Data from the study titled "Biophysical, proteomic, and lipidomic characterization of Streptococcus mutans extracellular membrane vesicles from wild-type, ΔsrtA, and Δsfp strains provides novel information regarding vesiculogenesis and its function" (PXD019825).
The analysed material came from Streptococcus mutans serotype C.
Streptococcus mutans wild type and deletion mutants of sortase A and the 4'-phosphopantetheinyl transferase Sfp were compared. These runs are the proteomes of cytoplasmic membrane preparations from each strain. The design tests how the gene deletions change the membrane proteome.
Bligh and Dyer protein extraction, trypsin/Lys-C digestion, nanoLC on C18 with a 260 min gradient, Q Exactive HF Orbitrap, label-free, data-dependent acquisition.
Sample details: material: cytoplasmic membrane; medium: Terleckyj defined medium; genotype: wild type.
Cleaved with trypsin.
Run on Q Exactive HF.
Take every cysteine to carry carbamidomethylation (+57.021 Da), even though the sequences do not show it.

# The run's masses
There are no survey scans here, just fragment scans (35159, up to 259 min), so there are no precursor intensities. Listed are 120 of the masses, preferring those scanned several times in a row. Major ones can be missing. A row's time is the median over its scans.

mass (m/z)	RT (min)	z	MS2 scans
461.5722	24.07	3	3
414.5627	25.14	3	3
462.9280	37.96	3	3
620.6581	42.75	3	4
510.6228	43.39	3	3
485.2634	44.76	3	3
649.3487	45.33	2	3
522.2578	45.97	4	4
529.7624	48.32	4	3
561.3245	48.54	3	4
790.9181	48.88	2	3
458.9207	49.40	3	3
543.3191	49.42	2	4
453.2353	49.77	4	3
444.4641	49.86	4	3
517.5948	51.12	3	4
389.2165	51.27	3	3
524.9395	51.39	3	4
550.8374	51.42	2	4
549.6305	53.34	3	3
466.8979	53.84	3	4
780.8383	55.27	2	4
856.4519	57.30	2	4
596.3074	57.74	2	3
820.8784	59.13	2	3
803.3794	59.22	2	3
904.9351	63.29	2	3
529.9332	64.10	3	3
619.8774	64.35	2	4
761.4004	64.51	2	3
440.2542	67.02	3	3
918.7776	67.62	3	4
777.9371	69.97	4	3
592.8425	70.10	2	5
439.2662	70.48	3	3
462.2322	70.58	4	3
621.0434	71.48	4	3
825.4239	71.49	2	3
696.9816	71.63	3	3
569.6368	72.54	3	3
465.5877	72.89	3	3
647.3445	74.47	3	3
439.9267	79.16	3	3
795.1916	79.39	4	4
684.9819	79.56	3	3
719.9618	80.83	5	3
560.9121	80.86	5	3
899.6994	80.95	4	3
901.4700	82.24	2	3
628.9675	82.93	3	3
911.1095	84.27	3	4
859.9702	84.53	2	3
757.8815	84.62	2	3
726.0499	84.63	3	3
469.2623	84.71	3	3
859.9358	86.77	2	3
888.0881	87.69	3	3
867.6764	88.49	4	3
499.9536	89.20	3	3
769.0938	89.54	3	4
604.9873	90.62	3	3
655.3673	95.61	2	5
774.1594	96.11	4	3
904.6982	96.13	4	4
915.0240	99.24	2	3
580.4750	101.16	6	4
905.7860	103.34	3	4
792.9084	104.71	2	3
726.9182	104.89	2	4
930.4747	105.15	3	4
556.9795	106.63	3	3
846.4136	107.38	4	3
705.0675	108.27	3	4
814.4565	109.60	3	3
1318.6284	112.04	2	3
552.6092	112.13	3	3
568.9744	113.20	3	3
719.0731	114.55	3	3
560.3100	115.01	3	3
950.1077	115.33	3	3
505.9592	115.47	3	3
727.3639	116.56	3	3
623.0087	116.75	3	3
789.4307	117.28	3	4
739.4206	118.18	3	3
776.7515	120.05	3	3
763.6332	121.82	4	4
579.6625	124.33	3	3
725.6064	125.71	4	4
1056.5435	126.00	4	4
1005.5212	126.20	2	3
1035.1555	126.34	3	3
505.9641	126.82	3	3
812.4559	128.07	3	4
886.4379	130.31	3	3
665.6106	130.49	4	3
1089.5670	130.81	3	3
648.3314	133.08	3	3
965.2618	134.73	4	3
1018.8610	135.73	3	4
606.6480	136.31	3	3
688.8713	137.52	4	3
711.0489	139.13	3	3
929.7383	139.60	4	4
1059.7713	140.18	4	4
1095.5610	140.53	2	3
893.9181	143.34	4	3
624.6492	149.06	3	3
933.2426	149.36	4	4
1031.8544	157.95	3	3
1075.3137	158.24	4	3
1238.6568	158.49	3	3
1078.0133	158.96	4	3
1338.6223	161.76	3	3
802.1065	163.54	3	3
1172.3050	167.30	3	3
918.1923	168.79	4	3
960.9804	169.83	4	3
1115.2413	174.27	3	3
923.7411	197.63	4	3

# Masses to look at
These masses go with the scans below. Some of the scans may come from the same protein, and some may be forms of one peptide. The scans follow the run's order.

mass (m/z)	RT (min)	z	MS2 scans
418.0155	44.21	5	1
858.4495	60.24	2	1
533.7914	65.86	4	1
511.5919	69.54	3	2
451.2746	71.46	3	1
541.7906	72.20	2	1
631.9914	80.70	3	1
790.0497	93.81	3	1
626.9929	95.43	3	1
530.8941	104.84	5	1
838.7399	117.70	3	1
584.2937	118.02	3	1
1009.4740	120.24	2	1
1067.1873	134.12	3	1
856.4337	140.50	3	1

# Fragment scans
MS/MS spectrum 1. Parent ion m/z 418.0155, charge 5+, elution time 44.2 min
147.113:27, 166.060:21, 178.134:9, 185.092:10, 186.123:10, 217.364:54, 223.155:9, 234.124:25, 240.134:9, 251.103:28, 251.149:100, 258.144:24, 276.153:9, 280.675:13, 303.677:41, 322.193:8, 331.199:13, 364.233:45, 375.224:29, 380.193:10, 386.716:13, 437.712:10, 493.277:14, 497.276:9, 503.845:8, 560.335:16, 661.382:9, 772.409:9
Candidate: IHLEYSKDYFETGKVEK
Match confidence: almost certain, 99%
Source protein: RelA/SpoT domain-containing protein (SMU_1206c, Q8DTW4)
Peak assignments: 147.113 is y1, 186.123 is internal GK, 223.155 is a2, 251.103 is internal YS, 251.149 is b2, 258.144 is y2-H2O, 276.153 is y2, 280.675 is y5(2+), 322.193 is y6-H2O(2+), 331.199 is y6(2+), 364.233 is b3, 375.224 is y3, 380.193 is internal HLE, 386.716 is y7-H2O(2+), 493.277 is b4, 560.335 is y5, 661.382 is y6, 772.409 is y7-H2O

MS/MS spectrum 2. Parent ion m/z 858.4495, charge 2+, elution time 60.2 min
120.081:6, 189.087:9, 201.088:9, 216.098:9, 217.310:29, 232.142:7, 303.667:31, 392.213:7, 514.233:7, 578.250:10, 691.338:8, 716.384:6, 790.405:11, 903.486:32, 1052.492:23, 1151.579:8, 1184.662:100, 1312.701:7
Candidate: TSSQQPAIIVLSGSDGR
Match confidence: almost certain, 99%
Source protein: Acyl-CoA thioesterase/BAAT N-terminal domain-containing protein (IGS65_004830, A0AAX1K623)
Peak assignments: 189.087 is b2, 216.098 is internal SQ, 232.142 is y2, 514.233 is b5-H2O, 578.250 is y6, 691.338 is y7, 790.405 is y8, 903.486 is y9, 1184.662 is y12, 1312.701 is y13

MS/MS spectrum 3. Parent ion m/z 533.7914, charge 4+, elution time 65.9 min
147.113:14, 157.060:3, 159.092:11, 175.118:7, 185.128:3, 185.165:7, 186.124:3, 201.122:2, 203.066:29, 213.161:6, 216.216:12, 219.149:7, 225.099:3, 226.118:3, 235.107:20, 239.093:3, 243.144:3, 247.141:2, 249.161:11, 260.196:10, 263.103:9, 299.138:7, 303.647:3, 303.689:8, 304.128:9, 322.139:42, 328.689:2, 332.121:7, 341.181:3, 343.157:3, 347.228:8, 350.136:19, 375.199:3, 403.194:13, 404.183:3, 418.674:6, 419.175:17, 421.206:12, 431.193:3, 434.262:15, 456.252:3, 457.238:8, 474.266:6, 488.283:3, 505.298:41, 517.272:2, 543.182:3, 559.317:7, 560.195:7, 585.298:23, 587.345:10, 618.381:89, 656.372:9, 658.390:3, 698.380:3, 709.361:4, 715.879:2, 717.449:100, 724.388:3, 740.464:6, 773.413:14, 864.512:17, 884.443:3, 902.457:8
Candidate: EVNNKIFDSVLNTGLLPMK
Match confidence: highly likely, 90%
Source protein: Type 2 lantipeptide synthetase LanM family protein (IGS65_008190, A0AAX1K2D2)
Peak assignments: 147.113 is y1, 201.122 is a2, 341.181 is b6-NH3(2+), 343.157 is b3, 375.199 is y3, 488.283 is y4, 559.317 is y15(3+), 585.298 is b5, 658.390 is y6, 698.380 is b6, 709.361 is y13-NH3(2+)
Probable co-eluting peptide: NKLNDLEDALQQAK/3 at m/z 533.95, with 243.144 is b2, 474.266 is y4, 587.345 is y5, 773.413 is y7, 902.457 is y8

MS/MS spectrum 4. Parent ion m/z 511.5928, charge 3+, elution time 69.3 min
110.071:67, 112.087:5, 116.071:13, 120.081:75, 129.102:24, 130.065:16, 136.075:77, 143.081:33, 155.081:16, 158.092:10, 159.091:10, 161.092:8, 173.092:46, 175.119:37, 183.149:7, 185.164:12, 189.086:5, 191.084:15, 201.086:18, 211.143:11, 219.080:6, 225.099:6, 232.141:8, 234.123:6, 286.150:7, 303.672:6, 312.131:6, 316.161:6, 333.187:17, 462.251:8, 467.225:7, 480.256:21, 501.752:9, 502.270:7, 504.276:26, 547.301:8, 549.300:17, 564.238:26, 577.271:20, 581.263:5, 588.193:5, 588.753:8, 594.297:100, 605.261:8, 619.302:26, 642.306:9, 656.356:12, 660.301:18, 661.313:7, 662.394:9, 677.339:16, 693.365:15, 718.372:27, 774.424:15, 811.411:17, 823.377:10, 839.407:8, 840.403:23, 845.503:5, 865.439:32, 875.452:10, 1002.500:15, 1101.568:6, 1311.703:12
Candidate: KFWTNYVNFTGR
Match confidence: almost certain, 99%
Source protein: DUF805 domain-containing protein (IGS65_004860, A0AAX1K090)
Peak assignments: 112.087 is immonium R-NH3, 120.081 is immonium F, 136.075 is immonium Y, 158.092 is y1-NH3, 159.091 is immonium W, 175.119 is y1, 232.141 is y2, 316.161 is y3-NH3, 333.187 is y3, 462.251 is b3, 480.256 is y4, 577.271 is y5-NH3, 594.297 is y5, 642.306 is b10-H2O(2+), 677.339 is b5, 693.365 is y6, 823.377 is b6-NH3, 839.407 is y7-NH3, 840.403 is b6
Probable co-eluting peptide: AESMSSHPLVHFVDSLER/4 at m/z 511.00, with 201.086 is b2, 504.276 is y4, 619.302 is y5, 718.372 is y6, 865.439 is y7, 1002.500 is y8, 1101.568 is y9, 1311.703 is y11

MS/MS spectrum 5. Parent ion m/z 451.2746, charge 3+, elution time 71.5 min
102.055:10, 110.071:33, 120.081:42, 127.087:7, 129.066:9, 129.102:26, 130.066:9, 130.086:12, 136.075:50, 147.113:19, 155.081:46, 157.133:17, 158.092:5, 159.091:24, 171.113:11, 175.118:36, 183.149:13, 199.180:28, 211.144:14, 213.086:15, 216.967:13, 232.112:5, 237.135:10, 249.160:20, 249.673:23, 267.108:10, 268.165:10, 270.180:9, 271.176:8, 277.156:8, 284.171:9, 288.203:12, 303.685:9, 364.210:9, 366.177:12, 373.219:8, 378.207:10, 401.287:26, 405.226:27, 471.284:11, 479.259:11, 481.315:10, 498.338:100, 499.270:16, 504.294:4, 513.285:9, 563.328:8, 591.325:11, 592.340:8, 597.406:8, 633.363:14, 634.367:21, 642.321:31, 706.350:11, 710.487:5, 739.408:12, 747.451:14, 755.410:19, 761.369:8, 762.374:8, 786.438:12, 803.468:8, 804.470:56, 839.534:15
Candidate: YIVHELVPLIR
Match confidence: almost certain, 99%
Source protein: Esterase family protein (IGS65_001750, A0AAX1K3E0)
Peak assignments: 102.055 is immonium E, 110.071 is immonium H, 136.075 is immonium Y, 158.092 is y1-NH3, 175.118 is y1, 249.160 is a2, 249.673 is y4(2+), 271.176 is y2-NH3, 277.156 is b2, 288.203 is y2, 366.177 is internal VHE, 378.207 is b6(2+), 401.287 is y3, 479.259 is internal IVHE, 481.315 is y4-NH3, 498.338 is y4, 513.285 is b4, 597.406 is y5, 642.321 is b5, 710.487 is y6, 755.410 is b6, 839.534 is y7
Probable co-eluting peptide: RVGWFDSVVMR/3 at m/z 451.24, with 405.226 is y3, 504.294 is y4, 591.325 is y5, 706.350 is y6, 761.369 is b6

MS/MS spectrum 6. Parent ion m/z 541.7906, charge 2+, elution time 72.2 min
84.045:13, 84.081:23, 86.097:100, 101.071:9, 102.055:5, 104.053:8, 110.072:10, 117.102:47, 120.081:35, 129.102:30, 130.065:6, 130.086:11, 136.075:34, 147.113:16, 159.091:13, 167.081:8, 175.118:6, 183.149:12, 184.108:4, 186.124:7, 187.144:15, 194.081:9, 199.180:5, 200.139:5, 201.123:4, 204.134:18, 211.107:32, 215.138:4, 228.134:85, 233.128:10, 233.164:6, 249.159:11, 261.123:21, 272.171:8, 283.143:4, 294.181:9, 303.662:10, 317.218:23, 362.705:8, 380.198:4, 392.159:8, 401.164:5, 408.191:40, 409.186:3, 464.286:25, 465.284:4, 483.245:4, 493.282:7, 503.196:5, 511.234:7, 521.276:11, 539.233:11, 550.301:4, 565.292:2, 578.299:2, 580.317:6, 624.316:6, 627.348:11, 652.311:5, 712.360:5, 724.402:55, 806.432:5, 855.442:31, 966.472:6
Candidate: VQMPYFLGK
Match confidence: almost certain, 99%
Source protein: Esterase family protein (IGS65_001750, A0AAX1K3E0)
Peak assignments: 84.045 is immonium Q-NH3, 84.081 is immonium K-NH3, 86.097 is immonium L/I, 101.071 is immonium Q, 104.053 is immonium M, 120.081 is immonium F, 129.102 is y1-H2O, 130.086 is y1-NH3, 136.075 is immonium Y, 147.113 is y1, 186.124 is y2-H2O, 200.139 is a2, 204.134 is y2, 211.107 is b2-NH3, 228.134 is b2, 233.128 is internal PY-CO, 261.123 is internal PY, 317.218 is y3, 362.705 is y6(2+), 408.191 is internal PYF, 464.286 is y4, 521.276 is internal PYFL, 539.233 is internal MPYF, 578.299 is internal PYFLG, 627.348 is y5, 724.402 is y6, 855.442 is y7, 966.472 is y8-NH3

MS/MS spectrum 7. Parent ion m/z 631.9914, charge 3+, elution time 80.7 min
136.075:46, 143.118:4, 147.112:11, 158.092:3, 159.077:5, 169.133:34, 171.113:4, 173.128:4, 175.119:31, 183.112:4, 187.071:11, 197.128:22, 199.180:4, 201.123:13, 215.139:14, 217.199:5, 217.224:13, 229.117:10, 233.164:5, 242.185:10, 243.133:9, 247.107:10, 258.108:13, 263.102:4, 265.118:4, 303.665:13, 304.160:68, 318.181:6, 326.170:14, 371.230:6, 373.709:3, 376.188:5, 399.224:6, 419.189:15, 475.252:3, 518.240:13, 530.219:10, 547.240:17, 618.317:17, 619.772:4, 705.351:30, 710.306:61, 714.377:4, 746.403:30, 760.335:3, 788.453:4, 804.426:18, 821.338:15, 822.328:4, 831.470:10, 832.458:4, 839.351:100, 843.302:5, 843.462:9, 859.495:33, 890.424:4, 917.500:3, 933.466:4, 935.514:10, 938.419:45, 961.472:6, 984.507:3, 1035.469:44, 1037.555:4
Candidate: IKELFDLPVEYQDER
Match confidence: almost certain, 99%
Source protein: Putative pre-16S rRNA nuclease (SMU_2078c, Q8DRX8)
Peak assignments: 136.075 is immonium Y, 158.092 is y1-NH3, 169.133 is internal PV-CO, 175.119 is y1, 197.128 is internal PV, 201.123 is internal DL-CO, 215.139 is internal EL-CO, 229.117 is internal DL, 242.185 is b2, 243.133 is internal EL, 263.102 is internal FD, 265.118 is y4-H2O(2+), 304.160 is y2, 326.170 is internal DLP, 371.230 is b3, 373.709 is b6(2+), 376.188 is internal LFD, 419.189 is y3, 518.240 is y8(2+), 530.219 is y4-NH3, 547.240 is y4, 710.306 is y5, 746.403 is b6, 821.338 is y6-H2O, 822.328 is y6-NH3, 839.351 is y6, 859.495 is b7, 938.419 is y7, 1035.469 is y8

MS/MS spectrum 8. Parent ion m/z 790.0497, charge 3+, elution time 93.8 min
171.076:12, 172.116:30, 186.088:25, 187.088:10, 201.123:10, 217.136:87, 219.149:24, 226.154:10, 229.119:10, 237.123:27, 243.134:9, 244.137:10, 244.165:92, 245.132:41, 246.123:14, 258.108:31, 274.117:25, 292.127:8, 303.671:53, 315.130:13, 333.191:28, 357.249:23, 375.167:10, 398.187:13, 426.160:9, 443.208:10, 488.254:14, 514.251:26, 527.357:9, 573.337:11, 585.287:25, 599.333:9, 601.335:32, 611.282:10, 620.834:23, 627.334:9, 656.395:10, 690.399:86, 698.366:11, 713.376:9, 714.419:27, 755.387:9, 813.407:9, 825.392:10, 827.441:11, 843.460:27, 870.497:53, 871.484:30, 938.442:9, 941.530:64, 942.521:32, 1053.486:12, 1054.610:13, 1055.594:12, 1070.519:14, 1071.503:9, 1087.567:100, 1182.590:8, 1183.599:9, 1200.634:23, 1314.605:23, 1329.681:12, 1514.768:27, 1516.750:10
Candidate: TSSWTYQGQELPYHPFLWK
Match confidence: highly likely, 90%
Source protein: Acyl-CoA thioesterase/BAAT N-terminal domain-containing protein (IGS65_004830, A0AAX1K623)
Peak assignments: 171.076 is b2-H2O, 258.108 is b3-H2O, 315.130 is internal GQE, 333.191 is y2, 690.399 is y5, 755.387 is internal PYHPFL, 813.407 is y13-NH3(2+), 827.441 is y6, 1070.519 is y8-NH3, 1087.567 is y8, 1183.599 is y9-NH3, 1200.634 is y9, 1329.681 is y10, 1514.768 is y12
Probable co-eluting peptide: MIDKILENQNDLADVEVALPK/3 at m/z 790.08, with 244.165 is y2, 245.132 is b2, 357.249 is y3, 601.335 is b5, 656.395 is y6, 714.419 is b6, 843.460 is b7, 941.530 is y9, 1054.610 is y10

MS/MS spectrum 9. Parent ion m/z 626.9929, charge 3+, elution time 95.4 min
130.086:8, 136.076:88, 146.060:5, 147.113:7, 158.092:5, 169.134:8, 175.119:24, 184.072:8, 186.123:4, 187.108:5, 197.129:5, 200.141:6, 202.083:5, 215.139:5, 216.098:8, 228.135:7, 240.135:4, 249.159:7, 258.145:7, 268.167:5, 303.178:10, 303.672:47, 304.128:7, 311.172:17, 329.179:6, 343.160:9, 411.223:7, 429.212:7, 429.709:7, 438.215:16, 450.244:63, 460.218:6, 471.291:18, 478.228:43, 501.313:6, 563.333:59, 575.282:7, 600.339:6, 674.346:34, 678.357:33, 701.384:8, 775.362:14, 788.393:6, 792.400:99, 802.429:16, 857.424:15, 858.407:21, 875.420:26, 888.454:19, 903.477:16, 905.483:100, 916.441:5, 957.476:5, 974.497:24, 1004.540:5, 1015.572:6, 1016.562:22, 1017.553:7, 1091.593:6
Candidate: KEGYPVNSVLNDIFGAR
Match confidence: almost certain, 99%
Source protein: RelA/SpoT domain-containing protein (SMU_1206c, Q8DTW4)
Peak assignments: 136.076 is immonium Y, 158.092 is y1-NH3, 169.134 is internal PV-CO, 175.119 is y1, 184.072 is internal NS-H2O, 187.108 is internal SV, 197.129 is internal PV, 200.141 is internal LN-CO, 202.083 is internal NS, 228.135 is internal LN, 240.135 is b2-H2O, 258.145 is b2, 303.178 is y3, 311.172 is internal PVN, 343.160 is internal LND, 429.212 is b8-H2O(2+), 429.709 is b8-NH3(2+), 438.215 is b8(2+), 450.244 is y4, 460.218 is b4-H2O, 478.228 is b4, 563.333 is y5, 575.282 is b5, 674.346 is b6, 678.357 is y6, 701.384 is y13(2+), 775.362 is y7-NH3, 788.393 is b7, 792.400 is y7, 802.429 is y15-H2O(2+), 857.424 is b8-H2O, 858.407 is b8-NH3, 875.420 is b8, 888.454 is y8-NH3, 905.483 is y8, 957.476 is b9-NH3, 974.497 is b9, 1004.540 is y9, 1091.593 is y10

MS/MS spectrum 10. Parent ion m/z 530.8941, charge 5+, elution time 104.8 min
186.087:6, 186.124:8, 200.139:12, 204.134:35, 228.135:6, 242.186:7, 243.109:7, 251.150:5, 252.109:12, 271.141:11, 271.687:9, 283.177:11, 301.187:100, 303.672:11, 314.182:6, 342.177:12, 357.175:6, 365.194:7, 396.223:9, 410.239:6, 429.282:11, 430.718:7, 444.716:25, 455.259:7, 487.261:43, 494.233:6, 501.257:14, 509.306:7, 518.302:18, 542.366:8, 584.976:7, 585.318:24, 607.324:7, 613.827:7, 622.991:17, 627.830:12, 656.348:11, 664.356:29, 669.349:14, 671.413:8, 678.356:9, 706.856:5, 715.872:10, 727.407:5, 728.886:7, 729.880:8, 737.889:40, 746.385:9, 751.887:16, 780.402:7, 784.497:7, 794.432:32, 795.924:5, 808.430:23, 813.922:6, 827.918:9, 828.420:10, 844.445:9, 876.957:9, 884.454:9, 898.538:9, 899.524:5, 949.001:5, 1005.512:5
Candidate: unknown

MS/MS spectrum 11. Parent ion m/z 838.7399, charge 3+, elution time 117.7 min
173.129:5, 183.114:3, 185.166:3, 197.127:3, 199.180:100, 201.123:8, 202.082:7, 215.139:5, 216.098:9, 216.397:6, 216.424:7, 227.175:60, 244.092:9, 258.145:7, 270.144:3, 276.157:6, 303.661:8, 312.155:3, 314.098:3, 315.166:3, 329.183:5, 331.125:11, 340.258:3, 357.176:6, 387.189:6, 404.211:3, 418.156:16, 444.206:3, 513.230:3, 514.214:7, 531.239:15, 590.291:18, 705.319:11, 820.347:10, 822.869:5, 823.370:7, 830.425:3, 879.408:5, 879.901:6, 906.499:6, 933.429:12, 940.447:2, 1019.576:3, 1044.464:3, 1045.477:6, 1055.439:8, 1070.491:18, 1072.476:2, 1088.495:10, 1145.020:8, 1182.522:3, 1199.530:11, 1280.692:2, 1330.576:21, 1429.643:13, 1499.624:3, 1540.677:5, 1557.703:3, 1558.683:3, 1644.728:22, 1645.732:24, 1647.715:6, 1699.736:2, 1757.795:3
Candidate: IILSSNEISQVMEHLDDWQEK
Match confidence: highly likely, 90%
Source protein: RelA/SpoT domain-containing protein (SMU_1206c, Q8DTW4)
Peak assignments: 173.129 is internal LS-CO, 183.114 is internal LS-H2O, 199.180 is a2, 201.123 is internal LS, 202.082 is internal SN, 216.098 is internal SQ, 227.175 is b2, 244.092 is internal NE, 258.145 is y2-H2O, 276.157 is y2, 315.166 is internal SQV, 329.183 is internal ISQ, 331.125 is internal SNE, 340.258 is b3, 357.176 is internal NEI, 387.189 is y3-NH3, 404.211 is y3, 418.156 is internal SSNE, 444.206 is internal SNEI, 590.291 is y4, 705.319 is y5, 820.347 is y6, 822.869 is y13(2+), 823.370 is y13(2+) M+1, 879.408 is y14(2+), 933.429 is y7, 1044.464 is y17(2+), 1070.491 is y8, 1199.530 is y9, 1330.576 is y10, 1429.643 is y11, 1540.677 is y12-NH3, 1557.703 is y12, 1644.728 is y13, 1645.732 is y13 M+1, 1757.795 is y14

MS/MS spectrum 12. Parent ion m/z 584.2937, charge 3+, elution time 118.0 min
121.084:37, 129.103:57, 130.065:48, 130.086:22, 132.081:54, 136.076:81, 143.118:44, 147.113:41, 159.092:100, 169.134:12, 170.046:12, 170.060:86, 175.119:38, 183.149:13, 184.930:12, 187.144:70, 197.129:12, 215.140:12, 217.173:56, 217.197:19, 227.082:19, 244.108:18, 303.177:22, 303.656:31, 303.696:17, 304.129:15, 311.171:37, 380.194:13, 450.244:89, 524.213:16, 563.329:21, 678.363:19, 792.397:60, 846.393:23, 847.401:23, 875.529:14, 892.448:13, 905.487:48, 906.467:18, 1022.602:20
Compared with scan 9, this peptide measures about 128.10 Da lighter. The peaks in common include scan 9's y1, y3, y4, y5, y6, y7 and y8. Moved by the same mass: scan 9's b9 to 846.393 (b8 here).
Candidate: EGYPVNSVLNDIFGAR
Match confidence: highly likely, 90%
Source protein: RelA/SpoT domain-containing protein (SMU_1206c, Q8DTW4)
Peak assignments: 136.076 is immonium Y, 175.119 is y1, 303.177 is y3, 311.171 is internal PVN, 450.244 is y4, 563.329 is y5, 678.363 is y6, 792.397 is y7, 846.393 is b8, 847.401 is b8 M+1, 905.487 is y8

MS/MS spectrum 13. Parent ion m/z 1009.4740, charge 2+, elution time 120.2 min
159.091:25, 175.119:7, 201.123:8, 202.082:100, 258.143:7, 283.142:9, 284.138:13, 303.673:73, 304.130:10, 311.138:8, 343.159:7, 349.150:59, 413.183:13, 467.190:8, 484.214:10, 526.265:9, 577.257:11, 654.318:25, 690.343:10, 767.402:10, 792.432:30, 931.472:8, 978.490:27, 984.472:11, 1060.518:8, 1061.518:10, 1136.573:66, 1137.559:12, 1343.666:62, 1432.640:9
Candidate: SNFYYPWELQIWDEK
Match confidence: almost certain, 99%
Source protein: RelA/SpoT domain-containing protein (SMU_1206c, Q8DTW4)
Peak assignments: 159.091 is immonium W, 202.082 is b2, 258.143 is y2-H2O, 283.142 is internal FY-CO, 284.138 is internal PW, 311.138 is internal FY, 349.150 is b3, 413.183 is internal PWE, 526.265 is internal PWEL, 577.257 is y4, 654.318 is internal PWELQ, 690.343 is y5, 767.402 is internal PWELQI, 931.472 is y7, 1060.518 is y8, 1061.518 is y8 M+1, 1343.666 is y10

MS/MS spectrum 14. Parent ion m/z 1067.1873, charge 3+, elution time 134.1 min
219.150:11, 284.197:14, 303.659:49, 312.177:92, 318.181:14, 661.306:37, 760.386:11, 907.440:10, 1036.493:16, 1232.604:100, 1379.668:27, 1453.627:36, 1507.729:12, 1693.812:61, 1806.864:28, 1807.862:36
Candidate: no reliable match

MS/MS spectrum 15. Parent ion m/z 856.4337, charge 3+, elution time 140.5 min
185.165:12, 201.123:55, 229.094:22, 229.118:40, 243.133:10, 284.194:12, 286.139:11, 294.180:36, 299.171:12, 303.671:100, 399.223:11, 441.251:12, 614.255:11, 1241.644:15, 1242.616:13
Candidate: GILDLSESNPYHNLSIMELFFK
Match confidence: about even, 60%
Source protein: Acyl-CoA thioesterase/BAAT N-terminal domain-containing protein (IGS65_004830, A0AAX1K623), if the peptide is right
Peak assignments: 284.194 is b3, 294.180 is y2, 399.223 is b4, 441.251 is y3, 1241.644 is y10

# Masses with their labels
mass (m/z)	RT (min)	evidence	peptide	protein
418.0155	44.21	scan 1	IHLEYSKDYFETGKVEK	RelA/SpoT domain-containing protein (Q8DTW4)
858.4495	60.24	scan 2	TSSQQPAIIVLSGSDGR	Acyl-CoA thioesterase/BAAT N-terminal domain-containing protein (A0AAX1K623)
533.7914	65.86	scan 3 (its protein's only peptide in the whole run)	EVNNKIFDSVLNTGLLPMK	Type 2 lantipeptide synthetase LanM family protein (A0AAX1K2D2) (rests on one peptide)
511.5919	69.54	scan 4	KFWTNYVNFTGR	DUF805 domain-containing protein (A0AAX1K090)
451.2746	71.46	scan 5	YIVHELVPLIR	Esterase family protein (A0AAX1K3E0)
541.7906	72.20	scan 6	VQMPYFLGK	Esterase family protein (A0AAX1K3E0)
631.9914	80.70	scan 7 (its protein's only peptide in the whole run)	IKELFDLPVEYQDER	SMU_2078c (rests on one peptide)
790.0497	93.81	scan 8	TSSWTYQGQELPYHPFLWK	Acyl-CoA thioesterase/BAAT N-terminal domain-containing protein (A0AAX1K623)
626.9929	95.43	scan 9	KEGYPVNSVLNDIFGAR	RelA/SpoT domain-containing protein (Q8DTW4)
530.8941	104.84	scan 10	not assigned	-
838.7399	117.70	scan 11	IILSSNEISQVMEHLDDWQEK	RelA/SpoT domain-containing protein (Q8DTW4)
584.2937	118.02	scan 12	EGYPVNSVLNDIFGAR	RelA/SpoT domain-containing protein (Q8DTW4)
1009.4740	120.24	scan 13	SNFYYPWELQIWDEK	RelA/SpoT domain-containing protein (Q8DTW4)
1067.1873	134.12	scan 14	not assigned	-
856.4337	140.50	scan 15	GILDLSESNPYHNLSIMELFFK (uncertain)	Acyl-CoA thioesterase/BAAT N-terminal domain-containing protein (A0AAX1K623), if the peptide is right

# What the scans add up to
- Scans 1, 9, 11, 12 and 13: 5 peptides of RelA/SpoT domain-containing protein (SMU_1206c, Q8DTW4). These scans cover residues 15-31, 92-129 and 154-168 of its 185 residues.
- Scans 2 and 8: 2 peptides of Acyl-CoA thioesterase/BAAT N-terminal domain-containing protein (IGS65_004830, A0AAX1K623). These scans cover residues 158-174 and 279-297 of its 409 residues. Scan 15 may belong here too.
- Scans 5 and 6: 2 peptides of Esterase family protein (IGS65_001750, A0AAX1K3E0). These scans cover residues 93-103 and 235-243 of its 250 residues.